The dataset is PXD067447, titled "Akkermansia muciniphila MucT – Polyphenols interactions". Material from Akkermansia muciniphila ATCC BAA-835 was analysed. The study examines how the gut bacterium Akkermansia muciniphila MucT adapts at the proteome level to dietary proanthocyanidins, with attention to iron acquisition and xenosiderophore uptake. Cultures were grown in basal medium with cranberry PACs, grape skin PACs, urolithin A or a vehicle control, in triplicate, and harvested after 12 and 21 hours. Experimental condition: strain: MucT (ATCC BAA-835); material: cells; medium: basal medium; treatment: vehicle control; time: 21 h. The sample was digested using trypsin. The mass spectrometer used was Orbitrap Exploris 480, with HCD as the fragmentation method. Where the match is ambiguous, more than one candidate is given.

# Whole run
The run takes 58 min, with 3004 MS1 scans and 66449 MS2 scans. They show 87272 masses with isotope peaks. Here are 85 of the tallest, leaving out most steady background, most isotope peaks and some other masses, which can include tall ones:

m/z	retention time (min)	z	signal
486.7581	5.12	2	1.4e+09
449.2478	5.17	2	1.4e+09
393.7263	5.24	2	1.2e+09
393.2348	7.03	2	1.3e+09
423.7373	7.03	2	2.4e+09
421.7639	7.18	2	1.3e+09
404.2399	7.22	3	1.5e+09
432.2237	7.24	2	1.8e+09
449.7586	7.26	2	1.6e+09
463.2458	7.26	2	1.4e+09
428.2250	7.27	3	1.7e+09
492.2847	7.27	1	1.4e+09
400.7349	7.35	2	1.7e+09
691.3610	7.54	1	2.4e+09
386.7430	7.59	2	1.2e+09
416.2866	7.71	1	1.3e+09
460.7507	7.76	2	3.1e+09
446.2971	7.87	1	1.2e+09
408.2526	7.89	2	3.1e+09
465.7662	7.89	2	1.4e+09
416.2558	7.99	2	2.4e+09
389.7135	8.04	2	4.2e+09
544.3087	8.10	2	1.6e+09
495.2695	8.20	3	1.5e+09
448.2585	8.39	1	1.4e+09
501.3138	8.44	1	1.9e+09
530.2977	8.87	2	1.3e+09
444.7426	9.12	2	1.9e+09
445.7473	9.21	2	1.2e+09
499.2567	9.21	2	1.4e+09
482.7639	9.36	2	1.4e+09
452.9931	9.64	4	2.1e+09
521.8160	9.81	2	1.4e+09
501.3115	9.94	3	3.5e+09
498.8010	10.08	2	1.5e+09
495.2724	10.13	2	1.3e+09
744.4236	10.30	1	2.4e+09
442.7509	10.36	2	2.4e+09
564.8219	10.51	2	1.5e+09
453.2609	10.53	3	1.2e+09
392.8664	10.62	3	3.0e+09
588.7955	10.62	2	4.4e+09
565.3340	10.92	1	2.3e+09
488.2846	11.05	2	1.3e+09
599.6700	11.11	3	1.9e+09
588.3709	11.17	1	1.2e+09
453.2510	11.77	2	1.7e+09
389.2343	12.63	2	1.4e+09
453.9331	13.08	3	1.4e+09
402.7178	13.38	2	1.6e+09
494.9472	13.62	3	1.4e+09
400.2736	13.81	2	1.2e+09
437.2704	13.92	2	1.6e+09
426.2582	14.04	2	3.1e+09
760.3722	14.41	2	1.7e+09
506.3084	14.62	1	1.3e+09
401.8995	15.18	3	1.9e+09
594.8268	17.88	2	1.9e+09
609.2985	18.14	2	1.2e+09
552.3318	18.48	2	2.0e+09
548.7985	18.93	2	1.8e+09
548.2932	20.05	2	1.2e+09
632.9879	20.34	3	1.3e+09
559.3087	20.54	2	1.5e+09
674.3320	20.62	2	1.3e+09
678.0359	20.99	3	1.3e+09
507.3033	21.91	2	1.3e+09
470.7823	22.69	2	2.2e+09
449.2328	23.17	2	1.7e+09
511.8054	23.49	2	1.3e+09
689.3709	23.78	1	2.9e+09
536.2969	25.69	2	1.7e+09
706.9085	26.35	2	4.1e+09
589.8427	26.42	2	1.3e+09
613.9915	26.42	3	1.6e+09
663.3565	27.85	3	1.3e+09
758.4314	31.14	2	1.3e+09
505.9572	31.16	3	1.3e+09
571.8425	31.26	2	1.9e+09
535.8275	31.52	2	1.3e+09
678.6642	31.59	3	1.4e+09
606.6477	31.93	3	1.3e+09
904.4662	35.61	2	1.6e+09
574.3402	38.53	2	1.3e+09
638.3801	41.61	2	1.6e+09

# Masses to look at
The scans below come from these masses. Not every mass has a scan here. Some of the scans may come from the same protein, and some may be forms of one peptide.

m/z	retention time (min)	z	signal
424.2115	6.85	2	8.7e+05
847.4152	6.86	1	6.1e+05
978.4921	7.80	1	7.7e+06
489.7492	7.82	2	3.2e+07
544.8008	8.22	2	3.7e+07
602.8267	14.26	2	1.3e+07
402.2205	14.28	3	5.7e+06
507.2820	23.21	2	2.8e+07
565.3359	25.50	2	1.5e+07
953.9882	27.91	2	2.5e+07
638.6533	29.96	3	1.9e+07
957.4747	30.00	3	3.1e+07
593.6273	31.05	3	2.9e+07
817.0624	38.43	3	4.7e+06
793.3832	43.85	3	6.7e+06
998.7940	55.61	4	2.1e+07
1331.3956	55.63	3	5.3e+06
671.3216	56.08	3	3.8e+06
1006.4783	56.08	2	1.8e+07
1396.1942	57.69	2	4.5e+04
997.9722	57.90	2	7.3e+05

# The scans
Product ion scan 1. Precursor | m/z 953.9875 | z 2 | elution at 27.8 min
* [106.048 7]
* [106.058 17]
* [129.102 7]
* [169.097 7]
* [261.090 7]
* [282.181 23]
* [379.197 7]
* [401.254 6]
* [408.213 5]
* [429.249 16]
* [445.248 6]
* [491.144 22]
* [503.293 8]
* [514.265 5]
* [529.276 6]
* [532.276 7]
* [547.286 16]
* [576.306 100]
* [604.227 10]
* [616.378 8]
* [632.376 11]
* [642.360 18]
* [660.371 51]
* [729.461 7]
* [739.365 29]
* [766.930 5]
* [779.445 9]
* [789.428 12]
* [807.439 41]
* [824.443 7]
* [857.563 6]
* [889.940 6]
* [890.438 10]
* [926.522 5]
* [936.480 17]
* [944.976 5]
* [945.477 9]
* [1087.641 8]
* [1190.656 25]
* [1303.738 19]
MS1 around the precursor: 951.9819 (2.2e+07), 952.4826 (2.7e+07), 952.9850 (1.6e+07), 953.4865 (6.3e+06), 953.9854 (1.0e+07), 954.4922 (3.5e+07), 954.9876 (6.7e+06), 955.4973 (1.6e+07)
Interpretation: MEDDIICTEKIIAERK
Chance of being right: 0.99
Other contenders: n/a
From: PUR-alpha/beta/gamma DNA/RNA-binding (Amuc_2038, B2UP77)
Fragment assignments: 129.102 (y1-H2O), 261.090 (b2), 491.144 (b4), 503.293 (y4), 604.227 (b5), 616.378 (y5), 729.461 (y6), 857.563 (y7), 944.976 (prec-H2O++), 945.477 (prec-NH3++), 1087.641 (y9), 1190.656 (y10), 1303.738 (y11)

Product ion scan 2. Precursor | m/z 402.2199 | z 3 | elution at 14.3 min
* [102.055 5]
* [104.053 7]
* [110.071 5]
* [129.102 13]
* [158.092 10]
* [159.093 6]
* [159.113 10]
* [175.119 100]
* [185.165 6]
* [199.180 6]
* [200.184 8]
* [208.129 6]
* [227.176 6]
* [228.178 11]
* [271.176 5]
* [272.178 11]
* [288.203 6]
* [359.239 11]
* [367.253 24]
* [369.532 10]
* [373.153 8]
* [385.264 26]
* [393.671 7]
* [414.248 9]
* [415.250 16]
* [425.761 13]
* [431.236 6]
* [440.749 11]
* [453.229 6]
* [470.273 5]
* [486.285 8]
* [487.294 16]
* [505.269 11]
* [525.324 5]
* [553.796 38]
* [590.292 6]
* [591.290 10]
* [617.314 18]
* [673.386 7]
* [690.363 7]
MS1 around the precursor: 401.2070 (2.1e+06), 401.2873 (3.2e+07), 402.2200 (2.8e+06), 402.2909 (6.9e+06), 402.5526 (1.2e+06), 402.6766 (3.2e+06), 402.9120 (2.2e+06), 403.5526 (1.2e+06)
Interpretation: MRLTSEQAIR
Chance of being right: 0.90
Other contenders: n/a
From: Uncharacterized protein (Amuc_1213, B2URF3)
Fragment assignments: 102.055 (imm. E), 104.053 (imm. M), 158.092 (y1-NH3), 175.119 (y1), 271.176 (y2-NH3), 288.203 (y2), 359.239 (y3), 470.273 (y4-NH3), 487.294 (y4)

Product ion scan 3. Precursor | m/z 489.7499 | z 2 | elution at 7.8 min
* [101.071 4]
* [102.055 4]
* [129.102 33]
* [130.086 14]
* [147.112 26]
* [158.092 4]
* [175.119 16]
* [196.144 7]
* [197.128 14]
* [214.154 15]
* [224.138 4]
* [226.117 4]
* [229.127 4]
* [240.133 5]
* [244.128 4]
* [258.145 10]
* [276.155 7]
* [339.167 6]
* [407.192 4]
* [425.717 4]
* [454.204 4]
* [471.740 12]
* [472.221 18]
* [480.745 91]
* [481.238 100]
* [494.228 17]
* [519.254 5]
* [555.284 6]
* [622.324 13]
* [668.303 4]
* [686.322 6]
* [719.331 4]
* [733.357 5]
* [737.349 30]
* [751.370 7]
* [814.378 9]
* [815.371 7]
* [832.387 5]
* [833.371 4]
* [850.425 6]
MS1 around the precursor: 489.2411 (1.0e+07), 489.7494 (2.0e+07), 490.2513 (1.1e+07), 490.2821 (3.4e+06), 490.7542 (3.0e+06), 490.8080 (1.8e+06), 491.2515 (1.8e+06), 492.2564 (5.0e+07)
Interpretation: QLDKSMEK
Chance of being right: 0.98
Other contenders: n/a
From: Uncharacterized protein (Amuc_1213, B2URF3)
Fragment assignments: 101.071 (a1), 102.055 (imm. E), 129.102 (y1-H2O), 130.086 (y1-NH3), 147.112 (y1), 214.154 (a2), 224.138 (b2-H2O), 244.128 (int. DK), 258.145 (y2-H2O), 276.155 (y2), 339.167 (b3-H2O), 407.192 (y3), 425.717 (y7++), 480.745 (prec-H2O++), 481.238 (prec-NH3++), 494.228 (y4), 555.284 (b5-NH3), 622.324 (y5), 686.322 (b6-NH3), 719.331 (y6-H2O), 737.349 (y6), 814.378 (b7-H2O), 815.371 (b7-NH3), 832.387 (b7), 850.425 (y7)

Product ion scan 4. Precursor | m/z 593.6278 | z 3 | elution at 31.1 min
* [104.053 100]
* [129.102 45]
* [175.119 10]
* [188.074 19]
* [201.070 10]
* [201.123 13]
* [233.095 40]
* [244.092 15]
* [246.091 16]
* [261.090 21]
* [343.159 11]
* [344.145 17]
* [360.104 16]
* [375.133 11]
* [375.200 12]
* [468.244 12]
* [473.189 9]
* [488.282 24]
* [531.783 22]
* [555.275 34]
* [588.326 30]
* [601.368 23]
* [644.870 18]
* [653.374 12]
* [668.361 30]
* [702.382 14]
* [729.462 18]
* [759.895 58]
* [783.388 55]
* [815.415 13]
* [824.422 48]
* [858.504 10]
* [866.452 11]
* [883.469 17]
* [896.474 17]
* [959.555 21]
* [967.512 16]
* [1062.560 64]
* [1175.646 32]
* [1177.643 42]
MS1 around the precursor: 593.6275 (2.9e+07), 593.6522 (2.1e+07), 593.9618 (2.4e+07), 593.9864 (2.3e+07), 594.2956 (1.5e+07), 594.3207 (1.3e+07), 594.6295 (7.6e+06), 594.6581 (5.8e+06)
Relative to scan 1, this peptide measures about 128.10 Da lighter. The peaks in common include that scan's b2. Moved by the same mass: scan 1's y4 to 375.200 (y3 here), y5 to 488.282 (y4 here), y6 to 601.368 (y5 here), y7 to 729.462 (y6 here), y9 to 959.555 (y8 here).
Interpretation: MEDDIICTEKIIAER
Chance of being right: 0.99
Other contenders: n/a
From: PUR-alpha/beta/gamma DNA/RNA-binding (Amuc_2038, B2UP77)
Fragment assignments: 104.053 (imm. M), 175.119 (y1), 233.095 (a2), 261.090 (b2), 344.145 (int. DDI), 360.104 (int. EDD), 375.200 (y3), 473.189 (int. EDDI), 488.282 (y4), 531.783 (y9++), 588.326 (y10++), 601.368 (y5), 644.870 (y11++), 702.382 (y12++), 729.462 (y6), 759.895 (y13++), 815.415 (y14-H2O++), 824.422 (y14++), 858.504 (y7), 959.555 (y8), 1062.560 (y9), 1175.646 (y10)
Probably co-isolated: MNEVKPIALDLSSYAK (3+, m/z 593.65): 246.091 (b2), 375.133 (b3), 468.244 (y4), 555.275 (y5), 668.361 (y6), 783.388 (y7), 883.469 (b8), 896.474 (y8), 967.512 (y9), 1177.643 (y11)

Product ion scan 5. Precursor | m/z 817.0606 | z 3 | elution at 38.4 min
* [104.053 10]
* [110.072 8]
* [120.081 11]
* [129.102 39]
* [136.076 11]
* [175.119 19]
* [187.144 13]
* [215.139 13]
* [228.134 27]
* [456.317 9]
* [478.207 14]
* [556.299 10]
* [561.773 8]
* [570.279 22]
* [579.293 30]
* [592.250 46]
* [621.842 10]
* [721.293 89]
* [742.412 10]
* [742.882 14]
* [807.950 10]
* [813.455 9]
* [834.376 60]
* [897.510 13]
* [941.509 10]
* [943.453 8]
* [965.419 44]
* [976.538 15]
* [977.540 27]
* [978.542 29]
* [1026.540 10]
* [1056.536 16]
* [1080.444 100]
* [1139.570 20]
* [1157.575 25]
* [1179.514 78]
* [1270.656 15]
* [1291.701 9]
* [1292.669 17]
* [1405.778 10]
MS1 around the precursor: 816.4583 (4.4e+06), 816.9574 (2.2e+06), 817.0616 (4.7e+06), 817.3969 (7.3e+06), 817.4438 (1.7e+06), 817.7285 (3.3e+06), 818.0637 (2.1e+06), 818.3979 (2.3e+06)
Interpretation: ITKLNGDAQDTIVDMLENC[Propionamide]ER
Chance of being right: 0.75
Other contenders: n/a
From: Uncharacterized protein (Amuc_1213, B2URF3), if the peptide is right
Fragment assignments: 104.053 (imm. M), 175.119 (y1), 187.144 (a2), 215.139 (b2), 228.134 (int. LN), 456.317 (b4), 478.207 (y3), 579.293 (b11++), 592.250 (y4), 721.293 (y5), 742.412 (b7), 742.882 (b14++), 834.376 (y6), 941.509 (b9), 965.419 (y7), 1056.536 (b10), 1080.444 (y8), 1139.570 (b11-H2O), 1157.575 (b11), 1179.514 (y9), 1270.656 (b12)

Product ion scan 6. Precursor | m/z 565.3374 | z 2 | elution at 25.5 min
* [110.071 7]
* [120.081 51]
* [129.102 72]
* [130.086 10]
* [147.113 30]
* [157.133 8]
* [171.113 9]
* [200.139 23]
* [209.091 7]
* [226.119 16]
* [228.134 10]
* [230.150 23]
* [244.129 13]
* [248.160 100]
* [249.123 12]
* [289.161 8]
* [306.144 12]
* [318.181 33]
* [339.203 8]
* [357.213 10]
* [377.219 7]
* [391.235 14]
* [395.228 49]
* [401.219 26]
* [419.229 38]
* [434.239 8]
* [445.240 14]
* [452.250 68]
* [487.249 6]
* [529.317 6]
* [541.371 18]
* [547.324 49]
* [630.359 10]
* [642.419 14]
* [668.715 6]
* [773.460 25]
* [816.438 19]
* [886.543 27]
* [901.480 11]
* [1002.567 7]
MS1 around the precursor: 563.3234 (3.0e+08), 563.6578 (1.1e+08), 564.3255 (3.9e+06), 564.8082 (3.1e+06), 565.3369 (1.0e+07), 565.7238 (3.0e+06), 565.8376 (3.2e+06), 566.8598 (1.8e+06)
Interpretation: DKLMTPALLK
Chance of being right: 0.99
Other contenders: n/a
From: Uncharacterized protein (Amuc_1213, B2URF3)
Fragment assignments: 129.102 (y1-H2O), 130.086 (y1-NH3), 147.113 (y1), 226.119 (b2-H2O), 244.129 (b2), 339.203 (b3-H2O), 357.213 (b3), 541.371 (y5), 642.419 (y6), 773.460 (y7), 886.543 (y8)

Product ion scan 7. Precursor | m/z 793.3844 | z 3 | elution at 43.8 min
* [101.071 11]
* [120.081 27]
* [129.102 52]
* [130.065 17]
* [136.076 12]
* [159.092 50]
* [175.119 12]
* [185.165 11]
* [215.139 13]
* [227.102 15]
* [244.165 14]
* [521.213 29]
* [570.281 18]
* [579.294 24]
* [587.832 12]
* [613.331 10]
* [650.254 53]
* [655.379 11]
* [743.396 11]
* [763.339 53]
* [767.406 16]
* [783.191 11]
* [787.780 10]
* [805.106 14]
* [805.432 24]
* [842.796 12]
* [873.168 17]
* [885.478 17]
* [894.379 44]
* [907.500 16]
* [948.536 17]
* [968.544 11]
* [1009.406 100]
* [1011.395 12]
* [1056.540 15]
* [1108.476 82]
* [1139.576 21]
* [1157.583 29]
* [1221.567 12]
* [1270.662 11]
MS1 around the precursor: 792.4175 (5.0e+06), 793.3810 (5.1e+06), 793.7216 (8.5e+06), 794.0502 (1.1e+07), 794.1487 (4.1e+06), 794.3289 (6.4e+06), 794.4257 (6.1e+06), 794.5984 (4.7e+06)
Interpretation: ITKLNGDAQDTIVDMLENCER
Chance of being right: 0.99
Other contenders: n/a
From: Uncharacterized protein (Amuc_1213, B2URF3)
Fragment assignments: 101.071 (imm. Q), 175.119 (y1), 215.139 (b2), 521.213 (y4), 570.281 (b11-H2O++), 579.294 (b11++), 650.254 (y5), 763.339 (y6), 894.379 (y7), 1009.406 (y8), 1056.540 (b10), 1108.476 (y9), 1139.576 (b11-H2O), 1157.583 (b11), 1221.567 (y10), 1270.662 (b12)

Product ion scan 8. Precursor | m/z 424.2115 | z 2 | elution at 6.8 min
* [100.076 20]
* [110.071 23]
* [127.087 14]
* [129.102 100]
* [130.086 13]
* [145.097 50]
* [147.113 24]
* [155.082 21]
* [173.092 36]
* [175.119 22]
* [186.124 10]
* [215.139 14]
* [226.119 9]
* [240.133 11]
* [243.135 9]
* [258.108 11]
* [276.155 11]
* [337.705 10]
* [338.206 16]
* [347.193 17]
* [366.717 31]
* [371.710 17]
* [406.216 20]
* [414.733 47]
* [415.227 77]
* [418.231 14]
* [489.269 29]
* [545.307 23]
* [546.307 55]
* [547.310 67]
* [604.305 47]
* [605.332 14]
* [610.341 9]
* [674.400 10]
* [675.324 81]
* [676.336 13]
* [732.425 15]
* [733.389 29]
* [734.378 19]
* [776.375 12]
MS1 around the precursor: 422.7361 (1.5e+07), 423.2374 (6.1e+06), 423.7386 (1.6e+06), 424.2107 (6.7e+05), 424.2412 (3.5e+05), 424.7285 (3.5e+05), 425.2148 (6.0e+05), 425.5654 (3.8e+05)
Interpretation: ATADAAAEK
Chance of being right: 0.99
Other contenders: n/a
From: Mucin-associated surface protein (MASP) (Amuc_0866, B2UQG4)
Fragment assignments: 129.102 (y1-H2O), 130.086 (y1-NH3), 145.097 (a2), 147.113 (y1), 155.082 (b2-H2O), 173.092 (b2), 226.119 (b3-H2O), 258.108 (int. ADA), 276.155 (y2), 347.193 (y3), 418.231 (y4), 489.269 (y5), 604.305 (y6), 675.324 (y7), 776.375 (y8)

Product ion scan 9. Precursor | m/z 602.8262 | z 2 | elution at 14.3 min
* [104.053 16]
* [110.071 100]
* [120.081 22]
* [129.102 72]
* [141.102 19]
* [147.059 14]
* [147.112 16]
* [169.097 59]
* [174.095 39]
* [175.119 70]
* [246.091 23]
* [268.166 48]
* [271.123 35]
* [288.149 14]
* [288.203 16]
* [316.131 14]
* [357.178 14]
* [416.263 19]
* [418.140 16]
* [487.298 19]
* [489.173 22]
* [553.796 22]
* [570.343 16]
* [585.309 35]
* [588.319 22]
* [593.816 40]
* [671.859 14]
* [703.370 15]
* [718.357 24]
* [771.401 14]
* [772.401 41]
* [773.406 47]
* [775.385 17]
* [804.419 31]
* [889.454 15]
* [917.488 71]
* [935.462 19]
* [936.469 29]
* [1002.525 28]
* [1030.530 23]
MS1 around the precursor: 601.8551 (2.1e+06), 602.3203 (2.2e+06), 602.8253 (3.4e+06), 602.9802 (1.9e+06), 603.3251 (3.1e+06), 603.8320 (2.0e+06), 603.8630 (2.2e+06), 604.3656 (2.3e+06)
Same neutral mass as scan 2, at another charge and at about the same time. Recurring here: that scan's y1, y2 and y4.
Interpretation: MRLTSEQAIR
Chance of being right: 0.99
Other contenders: n/a
From: Uncharacterized protein (Amuc_1213, B2URF3)
Fragment assignments: 104.053 (imm. M), 175.119 (y1), 271.123 (b2-NH3), 288.149 (b2), 288.203 (y2), 487.298 (y4), 593.816 (prec-H2O++), 703.370 (y6), 718.357 (b6), 804.419 (y7), 917.488 (y8), 1030.530 (b9)

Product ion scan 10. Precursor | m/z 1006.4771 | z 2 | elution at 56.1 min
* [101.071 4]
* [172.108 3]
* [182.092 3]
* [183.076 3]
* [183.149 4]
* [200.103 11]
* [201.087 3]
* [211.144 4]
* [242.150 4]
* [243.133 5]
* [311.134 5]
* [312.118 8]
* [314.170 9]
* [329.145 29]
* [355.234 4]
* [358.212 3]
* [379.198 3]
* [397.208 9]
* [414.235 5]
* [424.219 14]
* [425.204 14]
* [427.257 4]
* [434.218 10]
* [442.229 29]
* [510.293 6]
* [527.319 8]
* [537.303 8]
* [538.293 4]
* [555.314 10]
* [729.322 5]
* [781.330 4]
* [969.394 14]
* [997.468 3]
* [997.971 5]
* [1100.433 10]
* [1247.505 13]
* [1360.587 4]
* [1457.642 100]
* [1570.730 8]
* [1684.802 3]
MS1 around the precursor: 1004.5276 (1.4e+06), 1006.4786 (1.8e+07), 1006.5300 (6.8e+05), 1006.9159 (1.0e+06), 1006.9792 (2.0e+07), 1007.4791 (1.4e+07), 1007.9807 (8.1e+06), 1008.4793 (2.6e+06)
Interpretation: QAELLPIFMGMMTDMQR
Chance of being right: 0.99
Other contenders: n/a
From: Mucin-associated surface protein (MASP) (Amuc_0866, B2UQG4)
Fragment assignments: 101.071 (a1), 172.108 (a2), 182.092 (b2-H2O), 183.076 (b2-NH3), 183.149 (int. LP-CO), 200.103 (b2), 201.087 (int. AE), 211.144 (int. LP), 243.133 (int. EL), 311.134 (b3-H2O), 312.118 (b3-NH3), 314.170 (int. AEL), 329.145 (b3), 358.212 (int. PIF), 414.235 (a4), 424.219 (b4-H2O), 425.204 (b4-NH3), 427.257 (int. AELL), 434.218 (y3), 442.229 (b4), 527.319 (a5), 537.303 (b5-H2O), 555.314 (b5), 729.322 (y12++), 781.330 (y6), 969.394 (y8), 997.468 (prec-H2O++), 997.971 (prec-NH3++), 1100.433 (y9), 1247.505 (y10), 1360.587 (y11), 1457.642 (y12), 1570.730 (y13)

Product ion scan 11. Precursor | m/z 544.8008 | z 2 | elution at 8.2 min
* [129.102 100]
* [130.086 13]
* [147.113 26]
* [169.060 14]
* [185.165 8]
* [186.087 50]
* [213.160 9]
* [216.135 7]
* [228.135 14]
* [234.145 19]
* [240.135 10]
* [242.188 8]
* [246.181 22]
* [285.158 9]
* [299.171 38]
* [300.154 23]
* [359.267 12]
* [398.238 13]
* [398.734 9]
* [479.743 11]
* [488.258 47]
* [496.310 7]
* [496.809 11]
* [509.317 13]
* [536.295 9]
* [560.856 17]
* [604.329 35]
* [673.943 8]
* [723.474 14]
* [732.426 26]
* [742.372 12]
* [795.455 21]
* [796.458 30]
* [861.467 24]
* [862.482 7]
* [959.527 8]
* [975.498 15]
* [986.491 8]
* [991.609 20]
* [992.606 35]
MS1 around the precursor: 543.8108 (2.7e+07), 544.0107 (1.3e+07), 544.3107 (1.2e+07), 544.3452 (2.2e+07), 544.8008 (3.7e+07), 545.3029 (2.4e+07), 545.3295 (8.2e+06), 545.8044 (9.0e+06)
Interpretation: INEKGEALSK
Chance of being right: 0.99
Other contenders: n/a
From: Mucin-associated surface protein (MASP) (Amuc_0866, B2UQG4)
Fragment assignments: 129.102 (y1-H2O), 130.086 (y1-NH3), 147.113 (y1), 216.135 (y2-H2O), 228.135 (b2), 234.145 (y2), 479.743 (y9-NH3++), 488.258 (y9++), 604.329 (y6), 732.426 (y7), 742.372 (b7), 861.467 (y8)

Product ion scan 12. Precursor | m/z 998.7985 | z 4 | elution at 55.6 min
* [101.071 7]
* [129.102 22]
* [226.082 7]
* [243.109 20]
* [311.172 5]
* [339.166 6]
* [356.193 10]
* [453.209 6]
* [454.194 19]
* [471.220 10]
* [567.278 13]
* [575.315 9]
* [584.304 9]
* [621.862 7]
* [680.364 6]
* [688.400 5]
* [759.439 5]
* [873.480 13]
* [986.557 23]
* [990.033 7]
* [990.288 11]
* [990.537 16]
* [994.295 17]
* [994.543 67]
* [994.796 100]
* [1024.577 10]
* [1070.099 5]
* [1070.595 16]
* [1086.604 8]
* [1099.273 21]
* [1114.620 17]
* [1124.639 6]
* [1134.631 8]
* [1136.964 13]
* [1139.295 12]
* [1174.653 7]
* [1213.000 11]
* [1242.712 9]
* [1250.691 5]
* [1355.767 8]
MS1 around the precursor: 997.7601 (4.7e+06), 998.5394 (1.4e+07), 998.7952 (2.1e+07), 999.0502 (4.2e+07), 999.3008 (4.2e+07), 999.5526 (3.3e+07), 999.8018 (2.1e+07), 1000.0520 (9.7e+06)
Interpretation: QNIDLISSANKVLDDVKDNAAVEIAIKQLNALTQQAK
Chance of being right: 0.90
Other contenders: n/a
From: Uncharacterized protein (Amuc_1213, B2URF3)
Fragment assignments: 101.071 (a1), 129.102 (y1-H2O), 226.082 (b2-NH3), 243.109 (b2), 339.166 (b3-NH3), 356.193 (b3), 453.209 (b4-H2O), 454.194 (b4-NH3), 471.220 (b4), 567.278 (b5-NH3), 575.315 (y5), 584.304 (b5), 621.862 (y11++), 680.364 (b6-NH3), 688.400 (y6), 759.439 (y7), 873.480 (y8), 986.557 (y9), 994.295 (prec-H2O++++), 994.543 (prec-NH3++++), 994.796 (prec-NH3++++ iso1), 1070.099 (y20++), 1099.273 (y31+++), 1114.620 (y10), 1136.964 (y32+++), 1174.653 (y33+++), 1213.000 (y34+++), 1242.712 (y11), 1250.691 (y35+++)

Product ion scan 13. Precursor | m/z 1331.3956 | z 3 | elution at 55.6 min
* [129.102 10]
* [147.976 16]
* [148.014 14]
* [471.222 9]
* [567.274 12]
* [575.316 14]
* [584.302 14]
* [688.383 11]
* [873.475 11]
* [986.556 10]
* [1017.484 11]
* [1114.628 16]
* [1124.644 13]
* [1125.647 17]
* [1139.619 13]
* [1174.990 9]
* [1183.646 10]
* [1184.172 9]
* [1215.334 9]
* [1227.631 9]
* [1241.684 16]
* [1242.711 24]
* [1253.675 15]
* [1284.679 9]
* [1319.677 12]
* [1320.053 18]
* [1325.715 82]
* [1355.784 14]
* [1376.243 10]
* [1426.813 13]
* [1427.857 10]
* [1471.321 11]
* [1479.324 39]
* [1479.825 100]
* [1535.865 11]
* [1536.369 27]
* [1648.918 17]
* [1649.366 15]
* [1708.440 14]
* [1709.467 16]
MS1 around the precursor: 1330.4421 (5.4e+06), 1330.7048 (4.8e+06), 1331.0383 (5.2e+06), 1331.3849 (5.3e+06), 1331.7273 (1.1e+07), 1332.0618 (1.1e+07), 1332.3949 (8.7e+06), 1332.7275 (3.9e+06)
Same neutral mass as scan 12, at another charge and at about the same time. Shared peaks include scan 12's b4, b5, y5, y8, y9, y10 and y11.
Interpretation: QNIDLISSANKVLDDVKDNAAVEIAIKQLNALTQQAK
Chance of being right: 0.90
Other contenders: n/a
From: Uncharacterized protein (Amuc_1213, B2URF3)
Fragment assignments: 129.102 (y1-H2O), 471.222 (b4), 567.274 (b5-NH3), 575.316 (y5), 584.302 (b5), 873.475 (y8), 986.556 (y9), 1114.628 (y10), 1125.647 (y21-NH3++), 1242.711 (y11), 1325.715 (prec-NH3+++), 1355.784 (y12), 1426.813 (y13), 1709.467 (b32++)

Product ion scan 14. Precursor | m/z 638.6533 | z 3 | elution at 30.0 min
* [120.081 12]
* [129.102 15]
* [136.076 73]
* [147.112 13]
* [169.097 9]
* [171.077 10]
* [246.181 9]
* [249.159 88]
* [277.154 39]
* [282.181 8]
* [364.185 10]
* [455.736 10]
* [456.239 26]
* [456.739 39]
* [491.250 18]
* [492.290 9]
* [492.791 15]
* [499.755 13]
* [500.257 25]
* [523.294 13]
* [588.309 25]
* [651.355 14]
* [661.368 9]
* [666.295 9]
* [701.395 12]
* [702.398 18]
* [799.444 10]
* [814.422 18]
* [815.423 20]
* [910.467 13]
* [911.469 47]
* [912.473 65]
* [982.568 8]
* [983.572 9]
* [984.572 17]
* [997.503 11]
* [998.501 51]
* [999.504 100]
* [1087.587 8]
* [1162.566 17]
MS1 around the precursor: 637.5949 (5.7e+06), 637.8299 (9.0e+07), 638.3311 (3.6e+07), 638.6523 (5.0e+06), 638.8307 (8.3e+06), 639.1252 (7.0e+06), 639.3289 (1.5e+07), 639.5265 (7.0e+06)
Interpretation: LQQADFYGSQALKDAMK
Chance of being right: 0.60
Other contenders: n/a
From: Mucin-associated surface protein (MASP) (Amuc_0866, B2UQG4), if the peptide is right
Fragment assignments: 120.081 (imm. F), 129.102 (y1-H2O), 136.076 (imm. Y), 147.112 (y1)

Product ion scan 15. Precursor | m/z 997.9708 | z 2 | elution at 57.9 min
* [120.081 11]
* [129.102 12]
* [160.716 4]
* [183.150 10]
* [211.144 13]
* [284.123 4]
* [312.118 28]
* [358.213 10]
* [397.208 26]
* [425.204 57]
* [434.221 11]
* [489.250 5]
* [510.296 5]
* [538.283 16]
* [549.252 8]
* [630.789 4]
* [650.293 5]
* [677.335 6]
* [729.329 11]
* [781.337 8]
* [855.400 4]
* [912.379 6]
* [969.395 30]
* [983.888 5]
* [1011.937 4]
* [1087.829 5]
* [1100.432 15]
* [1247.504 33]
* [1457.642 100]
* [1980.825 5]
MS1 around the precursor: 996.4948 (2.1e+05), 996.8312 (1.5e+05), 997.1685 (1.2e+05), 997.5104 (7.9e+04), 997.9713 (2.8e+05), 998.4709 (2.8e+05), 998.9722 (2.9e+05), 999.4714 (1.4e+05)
Compared with scan 10, the neutral mass is about 17.01 Da lighter. Recurring here: that scan's y3, y6, y8, y9, y10, y12 and y12++.
Interpretation: [Gln->pyro-Glu]-QAELLPIFMGMMTDMQR
Chance of being right: 0.90
Other contenders: n/a
From: Mucin-associated surface protein (MASP) (Amuc_0866, B2UQG4)
Fragment assignments: 120.081 (imm. F), 183.150 (int. LP-CO), 211.144 (int. LP), 284.123 (a3), 312.118 (b3), 358.213 (int. PIF), 397.208 (a4), 425.204 (b4), 434.221 (y3), 489.250 (int. PIFM), 510.296 (a5), 538.283 (b5), 549.252 (y4), 650.293 (y5), 729.329 (y12++), 781.337 (y6), 912.379 (y7), 969.395 (y8), 1100.432 (y9), 1247.504 (y10), 1457.642 (y12)

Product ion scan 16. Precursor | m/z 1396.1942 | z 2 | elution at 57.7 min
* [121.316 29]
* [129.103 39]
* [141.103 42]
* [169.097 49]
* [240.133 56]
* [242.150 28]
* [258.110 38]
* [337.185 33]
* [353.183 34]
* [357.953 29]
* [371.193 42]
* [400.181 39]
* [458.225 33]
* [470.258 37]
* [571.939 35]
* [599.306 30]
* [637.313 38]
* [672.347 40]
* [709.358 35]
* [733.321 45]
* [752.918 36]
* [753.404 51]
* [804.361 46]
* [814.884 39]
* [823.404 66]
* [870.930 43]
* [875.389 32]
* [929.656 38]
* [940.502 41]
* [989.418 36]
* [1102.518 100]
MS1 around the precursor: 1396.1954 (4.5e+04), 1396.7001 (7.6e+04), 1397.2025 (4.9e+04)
Interpretation: AVNDFADAANIDVVETITTVEQIVED
Chance of being right: 0.60
Other contenders: n/a
From: Uncharacterized protein (Amuc_1213, B2URF3), if the peptide is right
Fragment assignments: 258.110 (int. ADA), 353.183 (int. EQI-H2O), 371.193 (int. EQI), 400.181 (b4), 458.225 (int. TVEQ), 470.258 (int. VEQI), 733.321 (b7), 804.361 (b8), 875.389 (b9), 989.418 (b10), 1102.518 (b11)

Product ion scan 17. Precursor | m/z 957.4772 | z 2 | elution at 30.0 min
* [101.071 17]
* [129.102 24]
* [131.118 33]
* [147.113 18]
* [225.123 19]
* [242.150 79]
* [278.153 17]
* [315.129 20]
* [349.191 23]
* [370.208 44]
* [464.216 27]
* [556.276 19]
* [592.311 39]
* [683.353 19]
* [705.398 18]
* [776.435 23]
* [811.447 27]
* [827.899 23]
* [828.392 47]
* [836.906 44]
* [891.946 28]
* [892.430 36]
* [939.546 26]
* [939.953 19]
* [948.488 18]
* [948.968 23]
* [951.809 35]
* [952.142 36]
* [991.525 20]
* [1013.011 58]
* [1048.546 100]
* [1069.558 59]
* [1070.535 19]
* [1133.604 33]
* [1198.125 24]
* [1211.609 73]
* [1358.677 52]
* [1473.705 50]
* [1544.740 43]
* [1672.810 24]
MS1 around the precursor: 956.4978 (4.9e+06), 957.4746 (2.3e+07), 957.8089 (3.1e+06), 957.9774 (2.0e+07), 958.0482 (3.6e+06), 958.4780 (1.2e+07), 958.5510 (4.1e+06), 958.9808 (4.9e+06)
Interpretation: LQQADFYGSQALKDAMK
Chance of being right: 0.99
Other contenders: n/a
From: Mucin-associated surface protein (MASP) (Amuc_0866, B2UQG4)
Fragment assignments: 101.071 (imm. Q), 129.102 (y1-H2O), 147.113 (y1), 225.123 (b2-NH3), 242.150 (b2), 278.153 (y2), 315.129 (int. QAD), 349.191 (y3), 370.208 (b3), 464.216 (y4), 556.276 (b5), 592.311 (y5), 705.398 (y6), 776.435 (y7), 827.899 (y15-H2O++), 828.392 (y15-NH3++), 836.906 (y15++), 948.968 (prec-NH3++), 991.525 (y9), 1048.546 (y10), 1211.609 (y11), 1358.677 (y12), 1473.705 (y13), 1544.740 (y14), 1672.810 (y15)

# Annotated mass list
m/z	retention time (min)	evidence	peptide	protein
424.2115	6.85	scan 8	ATADAAAEK	Mucin-associated surface protein (MASP) (B2UQG4)
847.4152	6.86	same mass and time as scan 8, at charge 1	ATADAAAEK	Mucin-associated surface protein (MASP) (B2UQG4)
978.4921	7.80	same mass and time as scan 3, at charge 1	QLDKSMEK	Uncharacterized protein (B2URF3)
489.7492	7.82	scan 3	QLDKSMEK	Uncharacterized protein (B2URF3)
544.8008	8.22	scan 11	INEKGEALSK	Mucin-associated surface protein (MASP) (B2UQG4)
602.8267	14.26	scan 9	MRLTSEQAIR	Uncharacterized protein (B2URF3)
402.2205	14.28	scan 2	MRLTSEQAIR	Uncharacterized protein (B2URF3)
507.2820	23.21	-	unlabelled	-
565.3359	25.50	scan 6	DKLMTPALLK	Uncharacterized protein (B2URF3)
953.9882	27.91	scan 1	MEDDIICTEKIIAERK	PUR-alpha/beta/gamma DNA/RNA-binding (B2UP77)
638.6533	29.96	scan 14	LQQADFYGSQALKDAMK (uncertain)	Mucin-associated surface protein (MASP) (B2UQG4), if the peptide is right
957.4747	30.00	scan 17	LQQADFYGSQALKDAMK	Mucin-associated surface protein (MASP) (B2UQG4)
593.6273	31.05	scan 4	MEDDIICTEKIIAER	PUR-alpha/beta/gamma DNA/RNA-binding (B2UP77)
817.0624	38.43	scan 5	ITKLNGDAQDTIVDMLENC[Propionamide]ER (uncertain)	Uncharacterized protein (B2URF3), if the peptide is right
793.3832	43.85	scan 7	ITKLNGDAQDTIVDMLENCER	Uncharacterized protein (B2URF3)
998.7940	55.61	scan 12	QNIDLISSANKVLDDVKDNAAVEIAIKQLNALTQQAK	Uncharacterized protein (B2URF3)
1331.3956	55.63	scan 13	QNIDLISSANKVLDDVKDNAAVEIAIKQLNALTQQAK	Uncharacterized protein (B2URF3)
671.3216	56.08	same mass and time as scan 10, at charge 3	QAELLPIFMGMMTDMQR	Mucin-associated surface protein (MASP) (B2UQG4)
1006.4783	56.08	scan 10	QAELLPIFMGMMTDMQR	Mucin-associated surface protein (MASP) (B2UQG4)
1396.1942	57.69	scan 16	AVNDFADAANIDVVETITTVEQIVED (uncertain)	Uncharacterized protein (B2URF3), if the peptide is right
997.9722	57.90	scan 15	[Gln->pyro-Glu]-QAELLPIFMGMMTDMQR	Mucin-associated surface protein (MASP) (B2UQG4)

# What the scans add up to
- Scans 1 and 4: 2 peptides of PUR-alpha/beta/gamma DNA/RNA-binding (Amuc_2038, B2UP77). These scans cover residues 1-16 of its 70 residues.
- Scans 2, 3, 6, 7, 9, 12 and 13: 5 peptides of Uncharacterized protein (Amuc_1213, B2URF3). These scans cover residues 33-108 and 112-121 of its 147 residues. Scans 5 and 16 may belong here too.
- Scans 8, 10, 11, 15 and 17: 4 peptides of Mucin-associated surface protein (MASP) (Amuc_0866, B2UQG4). These scans cover residues 82-90, 94-103 and 120-153 of its 191 residues. Scan 14 may belong here too.